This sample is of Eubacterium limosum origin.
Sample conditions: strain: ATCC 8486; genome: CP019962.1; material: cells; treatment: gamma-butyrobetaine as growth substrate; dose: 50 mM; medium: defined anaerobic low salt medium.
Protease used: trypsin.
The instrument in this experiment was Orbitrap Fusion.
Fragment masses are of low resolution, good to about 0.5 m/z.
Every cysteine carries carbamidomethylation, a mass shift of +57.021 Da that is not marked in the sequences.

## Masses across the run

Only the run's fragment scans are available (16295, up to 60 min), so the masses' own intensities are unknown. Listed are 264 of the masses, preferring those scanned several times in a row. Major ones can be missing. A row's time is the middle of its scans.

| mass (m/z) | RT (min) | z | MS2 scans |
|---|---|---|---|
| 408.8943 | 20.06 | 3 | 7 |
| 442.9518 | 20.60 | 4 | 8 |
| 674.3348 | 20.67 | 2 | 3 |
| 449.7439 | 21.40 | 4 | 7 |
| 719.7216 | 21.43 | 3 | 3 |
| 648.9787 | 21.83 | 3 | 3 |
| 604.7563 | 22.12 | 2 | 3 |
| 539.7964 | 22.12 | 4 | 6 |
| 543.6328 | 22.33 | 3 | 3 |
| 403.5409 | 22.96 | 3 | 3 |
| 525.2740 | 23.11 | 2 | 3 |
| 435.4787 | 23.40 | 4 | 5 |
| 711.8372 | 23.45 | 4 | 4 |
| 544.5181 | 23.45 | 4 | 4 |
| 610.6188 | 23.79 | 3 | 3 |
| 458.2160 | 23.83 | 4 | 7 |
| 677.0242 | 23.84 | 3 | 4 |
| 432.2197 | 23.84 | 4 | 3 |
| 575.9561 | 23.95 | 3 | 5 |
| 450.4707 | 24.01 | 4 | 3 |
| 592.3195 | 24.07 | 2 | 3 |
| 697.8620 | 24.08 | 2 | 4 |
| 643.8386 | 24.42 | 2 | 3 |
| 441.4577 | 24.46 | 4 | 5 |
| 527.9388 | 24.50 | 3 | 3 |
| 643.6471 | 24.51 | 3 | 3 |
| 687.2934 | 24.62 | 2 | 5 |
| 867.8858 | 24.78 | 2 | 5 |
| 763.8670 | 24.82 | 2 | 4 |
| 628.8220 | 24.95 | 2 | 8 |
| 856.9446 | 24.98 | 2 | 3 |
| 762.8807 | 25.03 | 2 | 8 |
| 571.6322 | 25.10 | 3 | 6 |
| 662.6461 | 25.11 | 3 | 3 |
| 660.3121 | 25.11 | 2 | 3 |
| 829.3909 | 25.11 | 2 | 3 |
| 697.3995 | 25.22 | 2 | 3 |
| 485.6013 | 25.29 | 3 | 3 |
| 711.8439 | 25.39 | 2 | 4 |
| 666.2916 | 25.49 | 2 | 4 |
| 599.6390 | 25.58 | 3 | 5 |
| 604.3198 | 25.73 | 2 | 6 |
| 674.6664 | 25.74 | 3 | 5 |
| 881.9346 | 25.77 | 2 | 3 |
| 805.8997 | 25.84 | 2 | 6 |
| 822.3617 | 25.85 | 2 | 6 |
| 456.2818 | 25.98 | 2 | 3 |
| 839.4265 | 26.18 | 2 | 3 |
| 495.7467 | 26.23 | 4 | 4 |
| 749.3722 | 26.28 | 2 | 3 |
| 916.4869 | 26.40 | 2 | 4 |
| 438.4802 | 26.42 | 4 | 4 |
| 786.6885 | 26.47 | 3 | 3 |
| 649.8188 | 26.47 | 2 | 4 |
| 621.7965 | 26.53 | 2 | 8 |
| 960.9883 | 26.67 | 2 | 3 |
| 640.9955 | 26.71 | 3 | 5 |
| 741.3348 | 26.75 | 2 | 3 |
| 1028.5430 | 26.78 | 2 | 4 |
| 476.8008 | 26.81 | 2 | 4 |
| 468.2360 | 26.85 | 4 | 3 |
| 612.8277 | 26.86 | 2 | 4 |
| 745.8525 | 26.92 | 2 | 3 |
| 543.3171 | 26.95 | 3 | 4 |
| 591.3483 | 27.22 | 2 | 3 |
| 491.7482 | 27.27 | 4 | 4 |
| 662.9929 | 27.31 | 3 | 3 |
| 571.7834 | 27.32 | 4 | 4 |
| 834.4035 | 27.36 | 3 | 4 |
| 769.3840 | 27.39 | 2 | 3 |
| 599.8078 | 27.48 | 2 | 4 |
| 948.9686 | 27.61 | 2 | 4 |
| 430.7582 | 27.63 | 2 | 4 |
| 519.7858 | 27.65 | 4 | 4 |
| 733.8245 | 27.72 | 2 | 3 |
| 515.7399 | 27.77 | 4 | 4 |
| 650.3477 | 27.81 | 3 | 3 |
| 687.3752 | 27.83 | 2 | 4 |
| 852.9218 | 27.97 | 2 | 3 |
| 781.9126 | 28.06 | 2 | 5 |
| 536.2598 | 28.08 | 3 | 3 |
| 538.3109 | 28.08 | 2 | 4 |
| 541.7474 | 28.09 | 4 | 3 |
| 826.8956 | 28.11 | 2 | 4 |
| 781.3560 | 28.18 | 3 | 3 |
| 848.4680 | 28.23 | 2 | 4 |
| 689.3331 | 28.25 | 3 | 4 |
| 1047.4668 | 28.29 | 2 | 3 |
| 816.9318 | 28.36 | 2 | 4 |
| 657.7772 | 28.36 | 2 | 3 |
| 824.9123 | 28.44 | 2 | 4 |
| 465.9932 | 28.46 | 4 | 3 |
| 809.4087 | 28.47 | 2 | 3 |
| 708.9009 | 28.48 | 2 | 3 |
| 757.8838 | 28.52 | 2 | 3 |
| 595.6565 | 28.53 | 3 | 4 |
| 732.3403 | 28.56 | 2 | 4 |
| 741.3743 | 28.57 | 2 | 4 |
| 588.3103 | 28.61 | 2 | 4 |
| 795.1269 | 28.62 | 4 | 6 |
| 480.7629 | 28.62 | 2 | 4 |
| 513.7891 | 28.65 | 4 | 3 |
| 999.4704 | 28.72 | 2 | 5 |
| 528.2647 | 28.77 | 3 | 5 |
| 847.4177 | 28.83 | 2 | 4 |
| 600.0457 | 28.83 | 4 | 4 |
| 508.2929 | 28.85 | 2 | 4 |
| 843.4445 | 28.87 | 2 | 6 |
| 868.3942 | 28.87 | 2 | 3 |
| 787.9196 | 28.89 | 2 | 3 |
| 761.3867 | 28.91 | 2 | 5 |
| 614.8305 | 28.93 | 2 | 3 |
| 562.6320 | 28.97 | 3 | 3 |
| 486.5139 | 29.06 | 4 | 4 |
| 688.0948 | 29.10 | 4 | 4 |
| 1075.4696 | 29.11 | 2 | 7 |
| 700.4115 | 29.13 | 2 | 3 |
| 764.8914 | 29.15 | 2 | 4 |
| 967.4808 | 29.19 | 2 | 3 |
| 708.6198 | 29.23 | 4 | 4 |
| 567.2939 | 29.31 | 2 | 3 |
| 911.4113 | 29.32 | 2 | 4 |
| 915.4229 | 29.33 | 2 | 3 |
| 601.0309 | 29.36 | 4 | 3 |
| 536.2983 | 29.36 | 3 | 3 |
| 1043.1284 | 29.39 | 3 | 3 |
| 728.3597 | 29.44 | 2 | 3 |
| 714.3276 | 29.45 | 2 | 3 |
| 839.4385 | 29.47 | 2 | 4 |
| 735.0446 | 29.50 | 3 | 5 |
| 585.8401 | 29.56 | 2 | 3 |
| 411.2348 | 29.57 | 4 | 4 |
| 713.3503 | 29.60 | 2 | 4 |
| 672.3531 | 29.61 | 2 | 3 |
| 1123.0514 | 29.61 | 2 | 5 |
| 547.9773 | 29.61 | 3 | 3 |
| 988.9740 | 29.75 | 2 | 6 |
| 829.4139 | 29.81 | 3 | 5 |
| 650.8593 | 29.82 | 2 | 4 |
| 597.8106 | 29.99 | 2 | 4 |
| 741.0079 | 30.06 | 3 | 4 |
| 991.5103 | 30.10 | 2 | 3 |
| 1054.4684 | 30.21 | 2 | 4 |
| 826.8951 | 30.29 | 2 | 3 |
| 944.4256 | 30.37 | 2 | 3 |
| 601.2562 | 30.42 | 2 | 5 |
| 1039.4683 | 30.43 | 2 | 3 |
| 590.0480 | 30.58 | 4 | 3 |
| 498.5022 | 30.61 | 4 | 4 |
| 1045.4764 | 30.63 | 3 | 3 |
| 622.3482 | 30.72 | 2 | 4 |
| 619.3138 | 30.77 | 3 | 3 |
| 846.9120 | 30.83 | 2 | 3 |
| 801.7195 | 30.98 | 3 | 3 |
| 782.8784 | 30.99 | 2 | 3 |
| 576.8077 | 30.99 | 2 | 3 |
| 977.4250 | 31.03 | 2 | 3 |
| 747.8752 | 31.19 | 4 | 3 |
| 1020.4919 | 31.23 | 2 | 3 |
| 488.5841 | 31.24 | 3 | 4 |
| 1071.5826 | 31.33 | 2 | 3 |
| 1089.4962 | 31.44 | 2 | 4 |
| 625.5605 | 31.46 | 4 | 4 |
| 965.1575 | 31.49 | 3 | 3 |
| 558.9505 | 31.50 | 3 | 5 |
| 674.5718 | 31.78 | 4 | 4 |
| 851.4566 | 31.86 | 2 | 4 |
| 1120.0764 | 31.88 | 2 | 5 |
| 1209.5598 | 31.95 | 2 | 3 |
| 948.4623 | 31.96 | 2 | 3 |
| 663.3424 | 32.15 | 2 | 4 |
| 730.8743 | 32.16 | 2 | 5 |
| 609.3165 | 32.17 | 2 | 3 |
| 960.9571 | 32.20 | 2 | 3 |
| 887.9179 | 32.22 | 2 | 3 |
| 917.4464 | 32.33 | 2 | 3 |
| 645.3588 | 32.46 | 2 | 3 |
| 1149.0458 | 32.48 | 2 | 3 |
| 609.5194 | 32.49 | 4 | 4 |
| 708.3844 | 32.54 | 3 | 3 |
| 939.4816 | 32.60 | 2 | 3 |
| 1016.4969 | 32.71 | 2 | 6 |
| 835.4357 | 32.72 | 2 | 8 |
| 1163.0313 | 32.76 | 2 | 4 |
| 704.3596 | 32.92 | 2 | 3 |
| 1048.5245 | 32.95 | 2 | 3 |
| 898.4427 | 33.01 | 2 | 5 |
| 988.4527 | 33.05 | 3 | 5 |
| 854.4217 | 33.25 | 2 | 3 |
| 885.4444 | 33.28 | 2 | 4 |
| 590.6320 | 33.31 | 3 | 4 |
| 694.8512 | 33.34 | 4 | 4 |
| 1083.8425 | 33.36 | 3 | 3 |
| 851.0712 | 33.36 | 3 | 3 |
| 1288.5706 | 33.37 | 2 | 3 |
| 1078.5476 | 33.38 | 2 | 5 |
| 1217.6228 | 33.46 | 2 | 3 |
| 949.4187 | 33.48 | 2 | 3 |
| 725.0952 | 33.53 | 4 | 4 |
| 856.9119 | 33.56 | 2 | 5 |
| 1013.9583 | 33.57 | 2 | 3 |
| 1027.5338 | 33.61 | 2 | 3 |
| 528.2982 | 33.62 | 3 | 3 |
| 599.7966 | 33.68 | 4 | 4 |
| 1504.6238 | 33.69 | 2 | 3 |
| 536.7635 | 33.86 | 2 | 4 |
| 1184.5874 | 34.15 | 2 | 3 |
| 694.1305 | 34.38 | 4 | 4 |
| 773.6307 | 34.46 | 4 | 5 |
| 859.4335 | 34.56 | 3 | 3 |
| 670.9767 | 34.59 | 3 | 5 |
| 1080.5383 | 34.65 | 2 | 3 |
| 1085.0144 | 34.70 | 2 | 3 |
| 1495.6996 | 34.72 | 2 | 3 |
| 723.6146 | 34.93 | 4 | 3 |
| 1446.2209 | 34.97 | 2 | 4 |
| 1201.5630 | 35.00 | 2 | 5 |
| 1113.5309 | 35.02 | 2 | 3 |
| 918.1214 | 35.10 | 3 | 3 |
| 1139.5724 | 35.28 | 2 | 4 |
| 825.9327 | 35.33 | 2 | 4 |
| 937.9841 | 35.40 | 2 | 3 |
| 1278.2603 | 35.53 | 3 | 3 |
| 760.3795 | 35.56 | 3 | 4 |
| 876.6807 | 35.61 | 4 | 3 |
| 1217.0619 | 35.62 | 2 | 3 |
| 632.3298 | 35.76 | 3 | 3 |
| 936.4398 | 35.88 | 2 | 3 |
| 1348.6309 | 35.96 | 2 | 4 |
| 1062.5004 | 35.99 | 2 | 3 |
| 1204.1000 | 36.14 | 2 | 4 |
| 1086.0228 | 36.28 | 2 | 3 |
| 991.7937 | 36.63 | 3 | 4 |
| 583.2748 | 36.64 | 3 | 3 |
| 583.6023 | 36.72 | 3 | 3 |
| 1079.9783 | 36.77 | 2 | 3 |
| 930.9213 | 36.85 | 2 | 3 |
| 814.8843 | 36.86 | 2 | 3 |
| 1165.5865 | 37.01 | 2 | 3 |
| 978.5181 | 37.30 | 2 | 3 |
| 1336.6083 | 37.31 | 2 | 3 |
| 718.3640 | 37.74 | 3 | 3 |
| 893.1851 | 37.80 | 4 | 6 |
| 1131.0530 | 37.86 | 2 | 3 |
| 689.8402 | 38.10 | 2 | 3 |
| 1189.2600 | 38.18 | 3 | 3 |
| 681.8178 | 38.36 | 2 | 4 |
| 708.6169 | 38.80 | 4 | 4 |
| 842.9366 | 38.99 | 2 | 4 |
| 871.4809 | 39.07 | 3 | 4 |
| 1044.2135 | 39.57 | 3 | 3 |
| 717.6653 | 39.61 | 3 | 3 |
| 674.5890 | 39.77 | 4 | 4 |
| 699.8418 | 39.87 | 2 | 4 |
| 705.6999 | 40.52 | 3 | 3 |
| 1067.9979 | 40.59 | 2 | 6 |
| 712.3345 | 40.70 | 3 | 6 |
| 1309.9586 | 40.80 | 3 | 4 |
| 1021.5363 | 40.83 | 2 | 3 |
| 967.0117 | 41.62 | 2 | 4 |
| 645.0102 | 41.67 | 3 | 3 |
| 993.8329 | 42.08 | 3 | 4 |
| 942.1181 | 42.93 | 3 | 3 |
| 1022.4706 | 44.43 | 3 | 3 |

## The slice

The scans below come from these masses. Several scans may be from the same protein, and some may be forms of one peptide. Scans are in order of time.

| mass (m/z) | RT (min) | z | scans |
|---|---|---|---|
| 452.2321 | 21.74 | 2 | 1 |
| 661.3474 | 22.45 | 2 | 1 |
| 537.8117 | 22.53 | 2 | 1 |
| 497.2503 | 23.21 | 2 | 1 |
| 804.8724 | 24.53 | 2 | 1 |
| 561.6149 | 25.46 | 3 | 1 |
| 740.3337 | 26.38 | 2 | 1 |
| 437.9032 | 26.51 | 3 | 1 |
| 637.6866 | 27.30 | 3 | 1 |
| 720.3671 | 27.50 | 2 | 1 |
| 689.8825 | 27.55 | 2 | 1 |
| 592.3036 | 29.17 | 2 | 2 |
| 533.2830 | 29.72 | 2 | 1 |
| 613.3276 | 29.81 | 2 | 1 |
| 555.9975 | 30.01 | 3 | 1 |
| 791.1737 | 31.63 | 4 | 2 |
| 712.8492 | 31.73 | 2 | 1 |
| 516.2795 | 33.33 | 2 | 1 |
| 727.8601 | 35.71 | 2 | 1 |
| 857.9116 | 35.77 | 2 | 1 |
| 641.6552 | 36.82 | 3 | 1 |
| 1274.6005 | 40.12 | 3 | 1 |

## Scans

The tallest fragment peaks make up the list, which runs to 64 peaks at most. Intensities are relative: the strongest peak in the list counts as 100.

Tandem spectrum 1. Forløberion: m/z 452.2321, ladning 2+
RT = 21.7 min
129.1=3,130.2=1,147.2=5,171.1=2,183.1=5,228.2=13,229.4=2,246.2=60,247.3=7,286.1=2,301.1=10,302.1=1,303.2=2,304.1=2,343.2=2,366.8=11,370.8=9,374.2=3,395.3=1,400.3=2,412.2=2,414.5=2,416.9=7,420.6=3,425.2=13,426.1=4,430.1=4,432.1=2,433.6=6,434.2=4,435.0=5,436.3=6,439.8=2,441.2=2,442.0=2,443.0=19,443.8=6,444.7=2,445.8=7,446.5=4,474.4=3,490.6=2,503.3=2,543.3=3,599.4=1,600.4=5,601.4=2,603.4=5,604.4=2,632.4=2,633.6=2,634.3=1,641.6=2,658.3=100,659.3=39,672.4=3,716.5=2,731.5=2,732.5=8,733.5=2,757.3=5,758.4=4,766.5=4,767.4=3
Sequence: HYEIDVK - 0.98
Protein: Bifunctional protein FolD (folD, A0AAC9QSF5)
Assignments:
658.3,b5
246.2,y2
659.3,b5 13C
443.0,parent-H2O²⁺
228.2,y2-H2O
301.1,b2
603.4,y5
757.3,b6
147.2,y1
430.1,b3
766.5,y6
129.1,y1-H2O
474.4,y4
543.3,b4
412.2,b3-H2O
604.4,y5 13C

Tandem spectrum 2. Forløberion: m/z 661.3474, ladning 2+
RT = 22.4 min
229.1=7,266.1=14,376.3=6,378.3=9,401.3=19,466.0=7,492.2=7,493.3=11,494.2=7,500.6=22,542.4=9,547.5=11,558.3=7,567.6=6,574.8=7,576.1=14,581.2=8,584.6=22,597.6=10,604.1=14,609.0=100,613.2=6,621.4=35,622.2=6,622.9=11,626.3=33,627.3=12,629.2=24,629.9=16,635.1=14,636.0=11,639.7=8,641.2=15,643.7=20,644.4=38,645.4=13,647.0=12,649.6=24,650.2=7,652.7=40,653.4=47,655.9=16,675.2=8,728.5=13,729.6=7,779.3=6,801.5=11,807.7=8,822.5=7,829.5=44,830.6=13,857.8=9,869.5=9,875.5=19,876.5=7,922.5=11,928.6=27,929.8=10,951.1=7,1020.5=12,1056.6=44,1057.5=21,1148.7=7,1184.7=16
Sequence: HQQVTVEVPER - 0.99
Protein: Stage 0 sporulation protein A homolog (B2M23_14990, A0AAC9W3Y2)
Assignments:
1056.6,y9
829.5,y7
652.7,parent-H2O²⁺
928.6,y8
1057.5,y9 13C
401.3,y3
1184.7,y10
266.1,b2
728.5,y6
830.6,y7 13C
493.3,b4
929.8,y8 13C
822.5,b7
729.6,y6 13C
376.3,b3-H2O

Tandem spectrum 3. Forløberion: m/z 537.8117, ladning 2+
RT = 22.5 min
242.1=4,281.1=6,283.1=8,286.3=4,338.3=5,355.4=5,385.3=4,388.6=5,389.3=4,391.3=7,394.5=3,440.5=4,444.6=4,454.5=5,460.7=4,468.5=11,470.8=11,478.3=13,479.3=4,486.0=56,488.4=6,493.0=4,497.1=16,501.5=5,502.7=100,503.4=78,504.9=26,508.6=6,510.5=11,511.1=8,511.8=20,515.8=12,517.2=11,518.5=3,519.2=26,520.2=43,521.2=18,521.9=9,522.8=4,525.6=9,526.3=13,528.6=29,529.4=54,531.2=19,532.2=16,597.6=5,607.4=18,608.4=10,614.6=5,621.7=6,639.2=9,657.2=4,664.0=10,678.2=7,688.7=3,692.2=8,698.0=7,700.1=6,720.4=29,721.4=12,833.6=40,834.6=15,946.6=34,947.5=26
Sequence: KLLLESSER - 0.99
Protein: Beta sliding clamp (B2M23_03190, A0AAC9QRY0)
Assignments:
833.6,y7
946.6,y8
720.4,y6
947.5,y8 13C
607.4,y5
834.6,y7 13C
478.3,y4
721.4,y6 13C
468.5,b4
608.4,y5 13C
391.3,y3
597.6,b5
338.3,b3-NH3
355.4,b3
286.3,y2-H2O
242.1,b2
479.3,y4 13C

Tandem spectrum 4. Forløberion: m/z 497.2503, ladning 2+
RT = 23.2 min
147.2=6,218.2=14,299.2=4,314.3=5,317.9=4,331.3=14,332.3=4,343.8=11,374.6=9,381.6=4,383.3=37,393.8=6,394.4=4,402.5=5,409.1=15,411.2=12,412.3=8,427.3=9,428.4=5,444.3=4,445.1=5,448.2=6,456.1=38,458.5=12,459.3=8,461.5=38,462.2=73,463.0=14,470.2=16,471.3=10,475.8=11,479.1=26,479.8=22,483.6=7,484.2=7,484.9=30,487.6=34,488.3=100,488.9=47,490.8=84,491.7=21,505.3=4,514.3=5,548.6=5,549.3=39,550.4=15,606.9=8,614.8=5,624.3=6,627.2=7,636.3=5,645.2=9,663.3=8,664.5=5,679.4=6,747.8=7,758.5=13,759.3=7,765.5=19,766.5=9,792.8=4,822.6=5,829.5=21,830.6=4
Sequence: EVSESMLAK - 0.99
Protein: Bifunctional protein FolD (folD, A0AAC9QSF5)
Assignments:
488.3,parent-H2O²⁺
462.2,y4
549.3,y5
383.3,y7²⁺
829.5,b8-H2O
765.5,y7
550.4,y5 13C
218.2,y2
331.3,y3
758.5,b7-H2O
766.5,y7 13C
645.2,b6-H2O
427.3,b4-H2O
663.3,b6
759.3,b7-H2O 13C
147.2,y1
314.3,y3-NH3
514.3,b5-H2O
830.6,b8-H2O 13C
444.3,y4-H2O

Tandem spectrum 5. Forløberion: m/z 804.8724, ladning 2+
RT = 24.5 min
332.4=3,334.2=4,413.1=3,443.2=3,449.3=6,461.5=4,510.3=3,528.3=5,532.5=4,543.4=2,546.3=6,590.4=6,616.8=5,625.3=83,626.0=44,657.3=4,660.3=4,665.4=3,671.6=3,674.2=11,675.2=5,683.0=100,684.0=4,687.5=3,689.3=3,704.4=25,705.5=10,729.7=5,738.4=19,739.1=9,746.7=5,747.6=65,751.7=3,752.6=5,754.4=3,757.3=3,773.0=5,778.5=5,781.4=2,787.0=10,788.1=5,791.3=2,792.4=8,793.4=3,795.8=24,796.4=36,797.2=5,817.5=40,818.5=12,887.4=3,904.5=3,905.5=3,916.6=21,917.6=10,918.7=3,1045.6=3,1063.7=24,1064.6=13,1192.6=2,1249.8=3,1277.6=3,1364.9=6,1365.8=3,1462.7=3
Sequence: DEN[Deamidated]GEFVLNEEGKK - 0.99
Protein: Bifunctional protein FolD (folD, A0AAC9QSF5)
Assignments:
683.0,y12²⁺
625.3,y11²⁺
747.6,y13²⁺
817.5,y7
704.4,y6
1063.7,y9
795.8,parent-H2O²⁺
916.6,y8
738.4,y13-H2O²⁺
1064.6,y9 13C
818.5,y7 13C
705.5,y6 13C
917.6,y8 13C
792.4,b7
590.4,y5
1364.9,y12
546.3,b5
528.3,b5-H2O
532.5,y9²⁺
1249.8,y11
1462.7,b13
665.4,a6
793.4,b7 13C
887.4,b8-H2O
332.4,y3
1045.6,y9-H2O
905.5,b8
1277.6,b11
1365.8,y12 13C
1192.6,y10

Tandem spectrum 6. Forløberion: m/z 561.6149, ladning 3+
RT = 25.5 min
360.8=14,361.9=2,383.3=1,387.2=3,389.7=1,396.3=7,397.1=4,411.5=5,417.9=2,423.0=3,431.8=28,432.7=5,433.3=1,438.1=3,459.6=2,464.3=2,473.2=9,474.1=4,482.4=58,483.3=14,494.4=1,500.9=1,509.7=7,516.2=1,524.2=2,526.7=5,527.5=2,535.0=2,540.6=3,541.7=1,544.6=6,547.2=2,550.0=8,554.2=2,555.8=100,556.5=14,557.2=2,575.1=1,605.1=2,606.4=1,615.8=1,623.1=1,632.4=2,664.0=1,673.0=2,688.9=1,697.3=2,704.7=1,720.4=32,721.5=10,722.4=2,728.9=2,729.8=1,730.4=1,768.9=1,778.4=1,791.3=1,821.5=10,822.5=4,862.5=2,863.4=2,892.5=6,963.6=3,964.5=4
Sequence: AHHTSWAATPVFTEK - 0.99
Protein: asparaginase (B2M23_01855, A0AAC9QR54)
Assignments:
555.8,parent-H2O³⁺
482.4,b9²⁺ or y9²⁺
720.4,y6
431.8,b8²⁺
360.8,b6²⁺ or y6²⁺
721.5,y6 13C
821.5,y7
473.2,b9-H2O²⁺ or y9-H2O²⁺
396.3,b7²⁺
892.5,y8
411.5,y7²⁺
822.5,y7 13C
862.5,b8
863.4,b8 13C

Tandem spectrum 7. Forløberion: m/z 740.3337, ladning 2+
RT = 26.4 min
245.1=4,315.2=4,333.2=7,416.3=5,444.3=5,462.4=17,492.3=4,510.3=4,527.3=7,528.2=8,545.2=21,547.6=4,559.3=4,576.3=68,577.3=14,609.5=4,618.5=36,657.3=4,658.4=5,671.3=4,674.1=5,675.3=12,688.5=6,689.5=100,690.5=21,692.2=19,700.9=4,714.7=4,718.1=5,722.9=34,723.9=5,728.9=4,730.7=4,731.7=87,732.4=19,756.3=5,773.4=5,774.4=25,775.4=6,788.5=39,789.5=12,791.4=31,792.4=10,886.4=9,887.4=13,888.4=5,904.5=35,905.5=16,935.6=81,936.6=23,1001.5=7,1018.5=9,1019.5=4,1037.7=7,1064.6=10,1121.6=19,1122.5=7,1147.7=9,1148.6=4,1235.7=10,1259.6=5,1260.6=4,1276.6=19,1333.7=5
Relative to scan 5, the neutral mass is about 129.08 Da lighter. Moved by the same mass, divided by the ion's charge: scan 5's b13 to 1333.7 (b12 here), y12 to 1235.7 (y11 here), y12²⁺ to 618.5 (y11²⁺ here).
Sequence: DENGEFVLNEEGK - 0.99
Protein: Bifunctional protein FolD (folD, A0AAC9QSF5)
Assignments:
689.5,y6
731.7,parent-H2O²⁺
935.6,y8
576.3,y5
788.5,y7
618.5,y11²⁺
904.5,b8
791.4,b7
774.4,b7-NH3
936.6,y8 13C
690.5,y6 13C
545.2,b5
1276.6,b11
1121.6,y10
692.2,b6
462.4,y4
905.5,b8 13C
577.3,y5 13C
887.4,b8-NH3
675.3,b6-NH3
789.5,y7 13C
1235.7,y11
792.4,b7 13C
1064.6,y9
1018.5,b9
886.4,b8-H2O
1147.7,b10
528.2,b5-NH3
1001.5,b9-NH3
527.3,b5-H2O
1122.5,y10 13C
333.2,y3
775.4,b7-NH3 13C
444.3,y4-H2O
888.4,b8-NH3 13C
1259.6,b11-NH3
773.4,b7-H2O
416.3,b4
1333.7,b12
1260.6,b11-NH3 13C
245.1,b2
671.3,y6-H2O
1019.5,b9 13C
1148.6,b10 13C
559.3,y5-NH3
315.2,y3-H2O

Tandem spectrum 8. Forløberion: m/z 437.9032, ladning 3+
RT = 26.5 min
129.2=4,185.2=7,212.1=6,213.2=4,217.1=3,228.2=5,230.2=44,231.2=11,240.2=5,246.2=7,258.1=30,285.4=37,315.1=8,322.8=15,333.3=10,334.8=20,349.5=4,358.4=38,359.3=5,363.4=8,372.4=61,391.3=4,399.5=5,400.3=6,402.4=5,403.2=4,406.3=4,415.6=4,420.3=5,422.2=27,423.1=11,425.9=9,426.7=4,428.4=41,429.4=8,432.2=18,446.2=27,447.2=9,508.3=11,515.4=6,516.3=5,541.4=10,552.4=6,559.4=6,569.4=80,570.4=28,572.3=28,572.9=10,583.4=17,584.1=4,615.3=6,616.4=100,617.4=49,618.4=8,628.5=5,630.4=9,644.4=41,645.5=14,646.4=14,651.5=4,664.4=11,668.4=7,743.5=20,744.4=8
Sequence: KLSGEEVFFQK - 0.99
Protein: Beta sliding clamp (B2M23_03190, A0AAC9QRY0)
Assignments:
569.4,y4
372.4,b7²⁺
644.4,b6
285.4,y4²⁺
258.1,b5²⁺ or y2-NH3
570.4,y4 13C
422.2,y3
446.2,b8²⁺
334.8,y5²⁺
743.5,b7
432.2,parent-H2O³⁺
583.4,b10²⁺ or y10-H2O²⁺
322.8,b6²⁺
645.5,b6 13C
423.1,y3 13C
744.4,b7 13C
668.4,y5
515.4,b5
399.5,y6²⁺

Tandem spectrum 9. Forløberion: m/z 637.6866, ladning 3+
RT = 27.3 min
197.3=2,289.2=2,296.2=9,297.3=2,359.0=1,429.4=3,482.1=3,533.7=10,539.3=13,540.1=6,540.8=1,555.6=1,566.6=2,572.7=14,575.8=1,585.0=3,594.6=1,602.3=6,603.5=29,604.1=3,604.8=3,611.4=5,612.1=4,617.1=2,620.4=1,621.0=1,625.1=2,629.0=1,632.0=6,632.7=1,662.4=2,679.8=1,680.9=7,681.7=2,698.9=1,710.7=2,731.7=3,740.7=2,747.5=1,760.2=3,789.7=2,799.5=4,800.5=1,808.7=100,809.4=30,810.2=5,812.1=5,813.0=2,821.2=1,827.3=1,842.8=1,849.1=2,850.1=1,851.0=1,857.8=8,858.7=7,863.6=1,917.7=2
Sequence: VPVPGTPLGVHPQITENR - 0.99
Protein: Radical SAM protein (B2M23_13080, A0AAC9QVB3)
Assignments:
808.7,y15²⁺
572.7,y16³⁺
539.3,y15³⁺
533.7,y15-H2O³⁺ or y15-NH3³⁺
296.2,b3
857.8,y16²⁺
680.9,y12²⁺
812.1,b16²⁺
799.5,y15-H2O²⁺
429.4,y7²⁺
604.8,y17³⁺
917.7,b10

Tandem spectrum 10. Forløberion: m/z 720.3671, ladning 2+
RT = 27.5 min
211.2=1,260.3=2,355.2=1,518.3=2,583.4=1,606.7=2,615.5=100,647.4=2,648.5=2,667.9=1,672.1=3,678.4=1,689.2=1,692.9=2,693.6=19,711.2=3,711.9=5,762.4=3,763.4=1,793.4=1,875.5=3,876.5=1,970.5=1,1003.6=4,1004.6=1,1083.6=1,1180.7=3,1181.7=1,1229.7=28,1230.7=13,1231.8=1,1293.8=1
Sequence: PLPEQLDEEEIK - 0.99
Protein: Bifunctional protein FolD (folD, A0AAC9QSF5)
Assignments:
615.5,y10²⁺
1229.7,y10
1230.7,y10 13C
1003.6,y8
672.1,y11²⁺
875.5,y7
1180.7,b10
762.4,y6
647.4,y5
518.3,y4
260.3,y2
793.4,b7
1004.6,y8 13C
211.2,b2
763.4,y6 13C
1181.7,b10 13C
876.5,y7 13C

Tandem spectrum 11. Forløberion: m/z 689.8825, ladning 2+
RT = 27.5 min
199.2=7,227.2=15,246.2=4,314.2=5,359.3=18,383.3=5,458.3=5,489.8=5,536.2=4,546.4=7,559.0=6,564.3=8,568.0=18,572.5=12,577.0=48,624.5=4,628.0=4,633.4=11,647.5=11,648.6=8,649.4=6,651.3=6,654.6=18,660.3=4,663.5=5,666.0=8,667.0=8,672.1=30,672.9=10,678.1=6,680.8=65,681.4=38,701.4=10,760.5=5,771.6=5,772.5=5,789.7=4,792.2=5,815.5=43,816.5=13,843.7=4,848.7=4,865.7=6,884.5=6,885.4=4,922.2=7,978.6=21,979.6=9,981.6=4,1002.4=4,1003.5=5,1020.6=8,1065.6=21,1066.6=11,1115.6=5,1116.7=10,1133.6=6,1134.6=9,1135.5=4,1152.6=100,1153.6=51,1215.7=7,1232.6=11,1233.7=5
Sequence: LLSSYNENVIVK - 0.99
Protein: Beta sliding clamp (B2M23_03190, A0AAC9QRY0)
Assignments:
1152.6,y10
680.8,parent-H2O²⁺
1153.6,y10 13C
577.0,y10²⁺
815.5,y7
978.6,y8
1065.6,y9
568.0,y10-H2O²⁺
359.3,y3
227.2,b2
816.5,y7 13C
572.5,y5
1066.6,y9 13C
1232.6,b11
633.4,y11²⁺
701.4,y6
1134.6,y10-H2O
979.6,y8 13C
564.3,b5
1020.6,b9
546.4,b5-H2O
199.2,a2
1215.7,b11-NH3
1133.6,b10
1233.7,b11 13C
314.2,b3
458.3,y4
1003.5,b9-NH3
489.8,y8²⁺
383.3,b4-H2O
1115.6,b10-H2O
1002.4,b9-H2O
246.2,y2
536.2,a5
660.3,b6-H2O

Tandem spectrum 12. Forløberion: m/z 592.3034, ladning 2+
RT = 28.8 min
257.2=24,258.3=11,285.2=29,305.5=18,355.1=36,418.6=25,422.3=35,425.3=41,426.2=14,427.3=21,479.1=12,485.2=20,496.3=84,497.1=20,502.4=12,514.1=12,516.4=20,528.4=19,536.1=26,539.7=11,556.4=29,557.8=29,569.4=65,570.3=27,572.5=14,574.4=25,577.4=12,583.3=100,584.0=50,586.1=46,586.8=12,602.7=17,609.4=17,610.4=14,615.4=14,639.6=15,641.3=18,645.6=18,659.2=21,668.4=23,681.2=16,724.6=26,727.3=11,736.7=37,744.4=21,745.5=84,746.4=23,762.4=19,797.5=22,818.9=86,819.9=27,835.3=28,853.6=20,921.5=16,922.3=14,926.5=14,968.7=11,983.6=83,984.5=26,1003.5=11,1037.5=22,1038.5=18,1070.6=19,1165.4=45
Relative to scan 8, this peptide measures about 128.10 Da lighter. The peaks in common include that scan's y3, y4 and y5. Moved by the same mass: scan 8's b6 to 516.4 (b5 here), b7 to 615.4 (b6 here).
Sequence: LSGEEVFFQK - 0.99
Protein: Beta sliding clamp (B2M23_03190, A0AAC9QRY0)
Assignments:
583.3,parent-H2O²⁺
983.6,y8
569.4,y4
422.3,y3
570.3,y4 13C
984.5,y8 13C
257.2,y2-H2O
668.4,y5
1037.5,b9
797.5,y6
744.4,b7-H2O
516.4,b5
762.4,b7
1070.6,y9
1038.5,b9 13C
615.4,b6
926.5,y7

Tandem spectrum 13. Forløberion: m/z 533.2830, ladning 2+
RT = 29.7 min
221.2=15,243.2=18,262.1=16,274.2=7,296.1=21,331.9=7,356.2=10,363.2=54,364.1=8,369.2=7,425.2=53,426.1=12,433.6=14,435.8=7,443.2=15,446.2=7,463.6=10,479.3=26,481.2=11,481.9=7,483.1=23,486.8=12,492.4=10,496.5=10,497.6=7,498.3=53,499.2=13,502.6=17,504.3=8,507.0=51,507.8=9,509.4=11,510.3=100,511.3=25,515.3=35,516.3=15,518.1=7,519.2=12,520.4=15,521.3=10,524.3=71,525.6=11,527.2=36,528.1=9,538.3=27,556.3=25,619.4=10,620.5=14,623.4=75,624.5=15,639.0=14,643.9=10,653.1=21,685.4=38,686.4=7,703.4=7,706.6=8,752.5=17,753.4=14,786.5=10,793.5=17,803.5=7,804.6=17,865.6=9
Sequence: EALELFTSR - 0.99
Protein: Stage 0 sporulation protein A homolog (B2M23_14990, A0AAC9W3Y2)
Assignments:
510.3,y4
623.4,y5
524.3,parent-H2O²⁺
363.2,y3
425.2,b4-H2O
685.4,b6-H2O
538.3,b5-H2O
556.3,b5
511.3,y4 13C
296.1,b3-H2O
752.5,y6
262.1,y2
443.2,b4
624.5,y5 13C
426.1,b4-H2O 13C
786.5,b7-H2O
865.6,y7
364.1,y3 13C
703.4,b6
686.4,b6-H2O 13C

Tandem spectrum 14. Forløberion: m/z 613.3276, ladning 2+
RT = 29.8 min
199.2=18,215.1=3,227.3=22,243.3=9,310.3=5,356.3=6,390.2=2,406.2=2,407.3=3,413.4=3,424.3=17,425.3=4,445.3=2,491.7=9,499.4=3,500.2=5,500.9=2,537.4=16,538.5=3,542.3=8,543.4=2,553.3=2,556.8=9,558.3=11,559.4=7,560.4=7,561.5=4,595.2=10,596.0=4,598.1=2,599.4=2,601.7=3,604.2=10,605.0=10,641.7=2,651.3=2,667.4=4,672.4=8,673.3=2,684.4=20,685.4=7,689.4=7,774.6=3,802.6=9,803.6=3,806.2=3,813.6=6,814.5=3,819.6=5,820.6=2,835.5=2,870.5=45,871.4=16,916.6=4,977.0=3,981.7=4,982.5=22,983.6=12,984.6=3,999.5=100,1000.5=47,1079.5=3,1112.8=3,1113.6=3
Sequence: LLEGEFINYK - 0.99
Protein: Beta sliding clamp (B2M23_03190, A0AAC9QRY0)
Assignments:
999.5,y8
1000.5,y8 13C
870.5,y7
982.5,y8-NH3
227.3,b2
684.4,y5
199.2,a2
424.3,y3
871.4,y7 13C
537.4,y4
983.6,y8-NH3 13C
604.2,parent-H2O²⁺
556.8,y9²⁺
802.6,b7
542.3,b5
685.4,y5 13C
689.4,b6
356.3,b3
813.6,y6
310.3,y2
916.6,b8
667.4,y5-NH3
425.3,y3 13C
814.5,y6 13C
803.6,b7 13C
413.4,b4
538.5,y4 13C
1079.5,b9
543.4,b5 13C
406.2,y3-H2O

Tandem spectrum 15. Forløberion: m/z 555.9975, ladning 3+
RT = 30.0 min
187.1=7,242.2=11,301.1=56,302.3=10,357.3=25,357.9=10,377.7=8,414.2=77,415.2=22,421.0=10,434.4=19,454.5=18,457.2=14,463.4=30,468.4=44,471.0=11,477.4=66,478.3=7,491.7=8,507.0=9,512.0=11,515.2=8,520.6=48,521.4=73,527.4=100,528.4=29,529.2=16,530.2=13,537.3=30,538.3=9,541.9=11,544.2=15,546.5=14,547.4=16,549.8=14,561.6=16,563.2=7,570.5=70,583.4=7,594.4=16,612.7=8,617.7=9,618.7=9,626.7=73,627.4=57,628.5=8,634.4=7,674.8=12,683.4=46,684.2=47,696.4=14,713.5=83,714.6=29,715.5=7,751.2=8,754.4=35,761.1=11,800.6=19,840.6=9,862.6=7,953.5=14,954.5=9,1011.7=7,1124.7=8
Sequence: LKEPIDGSISVIIPGK - 0.99
Protein: Beta sliding clamp (B2M23_03190, A0AAC9QRY0)
Assignments:
527.4,y5
713.5,y7
414.2,y4
626.7,b12²⁺ or y6
570.5,b11²⁺
477.4,b9²⁺
301.1,y3
520.6,b10²⁺
683.4,b13²⁺
468.4,b4 or b9-H2O²⁺
528.4,y5 13C
714.6,y7 13C
357.3,y7²⁺
415.2,y4 13C
696.4,b6
953.5,b9
457.2,y9²⁺
512.0,b10-H2O²⁺
242.2,b2
421.0,b8²⁺
840.6,b8
954.5,b9 13C
187.1,y2-NH3
563.2,b5-H2O

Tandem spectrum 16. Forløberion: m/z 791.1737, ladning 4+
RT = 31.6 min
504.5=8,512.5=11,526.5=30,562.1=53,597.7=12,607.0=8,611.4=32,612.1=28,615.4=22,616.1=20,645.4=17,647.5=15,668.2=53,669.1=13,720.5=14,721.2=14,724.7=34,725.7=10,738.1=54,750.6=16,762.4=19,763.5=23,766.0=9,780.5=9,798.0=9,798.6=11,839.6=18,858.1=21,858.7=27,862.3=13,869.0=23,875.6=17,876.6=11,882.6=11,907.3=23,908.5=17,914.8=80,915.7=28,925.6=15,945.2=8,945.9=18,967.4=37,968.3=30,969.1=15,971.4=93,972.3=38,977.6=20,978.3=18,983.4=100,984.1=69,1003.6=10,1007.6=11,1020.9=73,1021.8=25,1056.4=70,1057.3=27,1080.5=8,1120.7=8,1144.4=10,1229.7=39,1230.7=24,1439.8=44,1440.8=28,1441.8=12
Relative to scan 10, this peptide measures about 1721.95 Da heavier. The peaks in common include that scan's y5, y6, y7, y8, y10 and y10²⁺.
Sequence: TLNDDKNIHAVLIFKPLPEQLDEEEIK - 0.99
Protein: Bifunctional protein FolD (folD, A0AAC9QSF5)
Assignments:
983.4,y25³⁺
971.4,y16²⁺
914.8,y15²⁺
1020.9,y17²⁺
1056.4,y18²⁺
562.1,b10²⁺
668.2,b12²⁺
1439.8,y12
1229.7,y10
967.4,b17²⁺
724.7,b13²⁺
611.4,b11²⁺
526.5,b9²⁺
1440.8,y12 13C
1230.7,y10 13C
763.5,b20³⁺
615.4,y10²⁺
858.1,y14²⁺
762.4,y6
875.6,y7
645.4,b17³⁺
647.5,y5
720.5,y12²⁺ or b19³⁺
862.3,b15²⁺
876.6,y7 13C
1003.6,y8
1144.4,b20²⁺
798.0,b14²⁺
1080.5,b19²⁺
945.2,y24³⁺

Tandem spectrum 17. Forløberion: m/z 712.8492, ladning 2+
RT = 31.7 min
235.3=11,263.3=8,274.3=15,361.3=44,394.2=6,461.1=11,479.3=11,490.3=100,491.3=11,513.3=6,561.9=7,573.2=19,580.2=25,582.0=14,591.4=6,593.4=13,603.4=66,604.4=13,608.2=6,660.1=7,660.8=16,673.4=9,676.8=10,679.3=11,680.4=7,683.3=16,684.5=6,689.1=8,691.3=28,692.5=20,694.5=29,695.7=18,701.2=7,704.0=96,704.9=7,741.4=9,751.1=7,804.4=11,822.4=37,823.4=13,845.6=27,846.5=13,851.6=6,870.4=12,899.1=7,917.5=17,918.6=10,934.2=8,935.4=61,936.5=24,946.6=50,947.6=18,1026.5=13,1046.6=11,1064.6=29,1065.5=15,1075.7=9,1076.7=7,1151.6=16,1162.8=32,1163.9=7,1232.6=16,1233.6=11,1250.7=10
Sequence: DFSETEIIESVR - 0.99
Protein: Radical SAM protein (B2M23_13080, A0AAC9QVB3)
Assignments:
490.3,y4
704.0,parent-H2O²⁺
603.4,y5
935.4,b8
946.6,y8
361.3,y3
822.4,b7
1162.8,y10
1064.6,b9
691.3,b6-H2O
845.6,y7
580.2,b5
936.5,b8 13C
947.6,y8 13C
917.5,b8-H2O
1151.6,b10
1232.6,b11-H2O
274.3,y2
1065.5,b9 13C
582.0,y10²⁺
846.5,y7 13C
604.4,y5 13C
823.4,b7 13C
491.3,y4 13C
804.4,b7-H2O
235.3,a2
1046.6,b9-H2O
1233.6,b11-H2O 13C
479.3,b4
1250.7,b11
918.6,b8-H2O 13C
1075.7,y9
263.3,b2
1163.9,y10 13C
1076.7,y9 13C

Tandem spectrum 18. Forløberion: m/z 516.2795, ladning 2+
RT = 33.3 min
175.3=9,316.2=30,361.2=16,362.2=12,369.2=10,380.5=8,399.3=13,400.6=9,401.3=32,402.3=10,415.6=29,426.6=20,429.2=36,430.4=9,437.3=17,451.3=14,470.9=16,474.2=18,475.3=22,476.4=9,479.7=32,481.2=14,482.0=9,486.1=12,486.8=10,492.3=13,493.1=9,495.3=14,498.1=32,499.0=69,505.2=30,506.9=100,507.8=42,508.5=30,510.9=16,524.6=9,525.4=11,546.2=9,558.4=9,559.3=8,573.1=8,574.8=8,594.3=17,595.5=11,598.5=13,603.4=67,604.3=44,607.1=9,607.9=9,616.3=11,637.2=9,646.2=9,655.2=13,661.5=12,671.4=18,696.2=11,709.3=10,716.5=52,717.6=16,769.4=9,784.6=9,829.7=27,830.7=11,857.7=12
Sequence: SDLIELWR - 0.99
Protein: Phosphohydrolase (B2M23_13500, A0AAC9W3A3)
Assignments:
603.4,y4
716.5,y5
429.2,b4
316.2,b3
829.7,y6
671.4,b6
474.2,y3
361.2,y2
717.6,y5 13C
830.7,y6 13C
430.4,b4 13C
558.4,b5
175.3,y1

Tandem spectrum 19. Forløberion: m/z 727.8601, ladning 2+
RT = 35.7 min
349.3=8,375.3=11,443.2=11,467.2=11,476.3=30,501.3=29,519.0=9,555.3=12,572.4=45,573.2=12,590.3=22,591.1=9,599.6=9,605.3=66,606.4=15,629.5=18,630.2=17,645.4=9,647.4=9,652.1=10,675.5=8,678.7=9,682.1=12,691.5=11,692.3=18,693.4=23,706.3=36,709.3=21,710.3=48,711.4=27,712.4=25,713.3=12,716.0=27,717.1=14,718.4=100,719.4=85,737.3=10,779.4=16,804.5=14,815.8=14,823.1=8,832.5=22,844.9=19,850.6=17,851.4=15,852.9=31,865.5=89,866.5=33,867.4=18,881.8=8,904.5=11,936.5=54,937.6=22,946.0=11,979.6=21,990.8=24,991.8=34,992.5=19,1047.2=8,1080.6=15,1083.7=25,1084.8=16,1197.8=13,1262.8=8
Sequence: EELFAFIETAER - 0.99
Protein: Radical SAM protein (B2M23_13080, A0AAC9QVB3)
Assignments:
718.4,y6
865.5,y7
605.3,y5
936.5,y8
572.4,b5-H2O
866.5,y7 13C
476.3,y4
501.3,b4-H2O
1083.7,y9
937.6,y8 13C
832.5,b7-H2O
590.3,b5
979.6,b8
850.6,b7
1084.8,y9 13C
606.4,y5 13C
1080.6,b9
573.2,b5-H2O 13C
375.3,y3
737.3,b6
591.1,b5 13C

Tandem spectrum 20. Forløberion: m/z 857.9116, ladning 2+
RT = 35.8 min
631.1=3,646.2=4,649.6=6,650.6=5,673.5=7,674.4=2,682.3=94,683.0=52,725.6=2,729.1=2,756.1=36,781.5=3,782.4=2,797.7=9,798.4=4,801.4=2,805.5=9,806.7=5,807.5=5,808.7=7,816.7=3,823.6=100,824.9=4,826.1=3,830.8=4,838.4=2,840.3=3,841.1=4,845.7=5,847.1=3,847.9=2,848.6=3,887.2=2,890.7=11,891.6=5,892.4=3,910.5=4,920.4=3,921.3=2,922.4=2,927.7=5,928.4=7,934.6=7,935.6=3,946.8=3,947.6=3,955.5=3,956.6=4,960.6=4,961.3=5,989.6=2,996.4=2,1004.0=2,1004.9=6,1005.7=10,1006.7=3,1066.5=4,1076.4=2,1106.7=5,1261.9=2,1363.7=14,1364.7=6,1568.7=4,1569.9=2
Sequence: GFFPCTAEGVM[Oxidation]ELLK - 0.99
Protein: Bifunctional protein FolD (folD, A0AAC9QSF5)
Assignments:
682.3,y12²⁺ or a6
756.1,y13²⁺
1363.7,y12
1005.7,y9
805.5,y7
934.6,y8
649.6,y5
1364.7,y12 13C
806.7,y7 13C
1106.7,y10
1066.5,b10
910.5,b8
781.5,b7
1006.7,y9 13C
935.6,y8 13C

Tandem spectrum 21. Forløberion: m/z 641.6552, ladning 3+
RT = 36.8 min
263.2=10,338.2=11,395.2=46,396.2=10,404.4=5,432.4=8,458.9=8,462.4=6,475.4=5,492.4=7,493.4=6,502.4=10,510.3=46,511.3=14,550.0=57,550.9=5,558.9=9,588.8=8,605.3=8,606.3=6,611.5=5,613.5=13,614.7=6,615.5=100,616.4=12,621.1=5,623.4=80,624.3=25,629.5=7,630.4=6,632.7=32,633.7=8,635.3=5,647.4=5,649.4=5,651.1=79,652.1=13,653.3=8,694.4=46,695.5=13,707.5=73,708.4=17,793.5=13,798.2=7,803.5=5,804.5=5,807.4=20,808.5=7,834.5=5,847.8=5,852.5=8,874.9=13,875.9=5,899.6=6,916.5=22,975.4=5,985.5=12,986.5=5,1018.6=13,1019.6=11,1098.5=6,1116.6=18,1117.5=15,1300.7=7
Sequence: MEIENDAISLIALDGYR - 0.99
Protein: Beta sliding clamp (B2M23_03190, A0AAC9QRY0)
Assignments:
615.5,b11²⁺
623.4,y5
651.1,b12²⁺
707.5,b13²⁺
550.0,b10-H2O²⁺
510.3,y4
395.2,y3
694.4,y6
624.3,y5 13C
916.5,b8
807.4,y7
1116.6,b10
1117.5,b10 13C
511.3,y4 13C
695.5,y6 13C
874.9,b16²⁺
793.5,b15²⁺
985.5,b9-H2O
338.2,y2
396.2,y3 13C
502.4,b9²⁺
558.9,b10²⁺
605.3,y5-H2O
458.9,b8²⁺
1300.7,b12
808.5,y7 13C
492.4,y4-H2O
1098.5,b10-H2O
404.4,y7²⁺
803.5,b7

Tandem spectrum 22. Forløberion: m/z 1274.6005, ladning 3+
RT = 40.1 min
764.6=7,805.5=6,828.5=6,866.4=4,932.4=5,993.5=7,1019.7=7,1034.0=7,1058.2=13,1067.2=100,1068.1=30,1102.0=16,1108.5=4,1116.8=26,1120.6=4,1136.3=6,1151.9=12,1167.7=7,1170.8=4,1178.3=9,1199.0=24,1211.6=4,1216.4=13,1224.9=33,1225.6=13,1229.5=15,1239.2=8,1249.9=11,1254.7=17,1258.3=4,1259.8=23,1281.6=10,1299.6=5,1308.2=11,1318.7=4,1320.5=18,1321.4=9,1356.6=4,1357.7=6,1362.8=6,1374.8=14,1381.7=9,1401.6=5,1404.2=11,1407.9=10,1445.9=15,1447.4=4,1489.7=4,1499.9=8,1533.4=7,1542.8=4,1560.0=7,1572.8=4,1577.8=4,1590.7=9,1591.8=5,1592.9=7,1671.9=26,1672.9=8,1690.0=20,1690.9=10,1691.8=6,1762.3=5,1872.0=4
Sequence: TAVDDVMTVEEAIDTVPDTELDAAAETDVTETIVDK - 0.90
Protein: Uncharacterized protein (B2M23_13115, A0AAC9W3S8)
Assignments:
1067.2,y20²⁺
1224.9,y23²⁺
1116.8,y21²⁺
1671.9,b16-H2O
1690.0,b16
1445.9,y27²⁺
1374.8,b13 or y13-NH3
1249.9,y11
1590.7,b15
1672.9,b16-H2O 13C
1019.7,y9
805.5,y7
932.4,b9
1591.8,b15 13C
1356.6,b13-H2O
1572.8,b15-H2O
1120.6,y10
1577.8,y15
1489.7,b14

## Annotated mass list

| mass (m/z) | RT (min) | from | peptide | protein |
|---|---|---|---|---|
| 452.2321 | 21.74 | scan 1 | HYEIDVK | folD |
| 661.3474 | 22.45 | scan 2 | HQQVTVEVPER | Stage 0 sporulation protein A homolog (A0AAC9W3Y2) |
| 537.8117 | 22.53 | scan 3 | KLLLESSER | Beta sliding clamp (A0AAC9QRY0) |
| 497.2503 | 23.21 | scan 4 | EVSESMLAK | folD |
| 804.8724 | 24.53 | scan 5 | DEN[Deamidated]GEFVLNEEGKK | folD |
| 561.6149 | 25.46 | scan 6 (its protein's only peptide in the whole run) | AHHTSWAATPVFTEK | asparaginase (A0AAC9QR54) (rests on one peptide) |
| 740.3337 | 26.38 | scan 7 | DENGEFVLNEEGK | folD |
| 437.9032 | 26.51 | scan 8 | KLSGEEVFFQK | Beta sliding clamp (A0AAC9QRY0) |
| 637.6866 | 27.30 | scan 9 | VPVPGTPLGVHPQITENR | Radical SAM protein (A0AAC9QVB3) |
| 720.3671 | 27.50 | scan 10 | PLPEQLDEEEIK | folD |
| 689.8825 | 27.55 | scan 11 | LLSSYNENVIVK | Beta sliding clamp (A0AAC9QRY0) |
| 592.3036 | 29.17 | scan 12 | LSGEEVFFQK | Beta sliding clamp (A0AAC9QRY0) |
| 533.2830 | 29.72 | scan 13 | EALELFTSR | Stage 0 sporulation protein A homolog (A0AAC9W3Y2) |
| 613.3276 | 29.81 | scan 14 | LLEGEFINYK | Beta sliding clamp (A0AAC9QRY0) |
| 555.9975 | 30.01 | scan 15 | LKEPIDGSISVIIPGK | Beta sliding clamp (A0AAC9QRY0) |
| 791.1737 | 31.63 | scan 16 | TLNDDKNIHAVLIFKPLPEQLDEEEIK | folD |
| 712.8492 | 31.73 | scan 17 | DFSETEIIESVR | Radical SAM protein (A0AAC9QVB3) |
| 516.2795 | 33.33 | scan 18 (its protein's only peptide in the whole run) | SDLIELWR | Phosphohydrolase (A0AAC9W3A3) (rests on one peptide) |
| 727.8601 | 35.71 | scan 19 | EELFAFIETAER | Radical SAM protein (A0AAC9QVB3) |
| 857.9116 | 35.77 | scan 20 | GFFPCTAEGVM[Oxidation]ELLK | folD |
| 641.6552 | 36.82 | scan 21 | MEIENDAISLIALDGYR | Beta sliding clamp (A0AAC9QRY0) |
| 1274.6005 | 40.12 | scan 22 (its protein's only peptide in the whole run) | TAVDDVMTVEEAIDTVPDTELDAAAETDVTETIVDK | Uncharacterized protein (A0AAC9W3S8) (rests on one peptide) |

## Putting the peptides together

- Scans 1, 4, 5, 7, 10, 16 and 20: 7 peptides of Bifunctional protein FolD (folD, A0AAC9QSF5). These scans cover residues 10-18, 84-110, 137-158 and 237-250 of its 300 residues.
- Scans 2 and 13: 2 peptides of Stage 0 sporulation protein A homolog (B2M23_14990, A0AAC9W3Y2). These scans cover residues 39-47 and 121-131 of its 231 residues.
- Scans 3, 8, 11, 12, 14, 15 and 21: 7 peptides of Beta sliding clamp (B2M23_03190, A0AAC9QRY0). These scans cover residues 80-90, 159-175, 183-198, 206-217, 236-245 and 261-269 of its 371 residues.
- Scans 9, 17 and 19: 3 peptides of Radical SAM protein (B2M23_13080, A0AAC9QVB3). These scans cover residues 5-16, 97-108 and 241-258 of its 339 residues.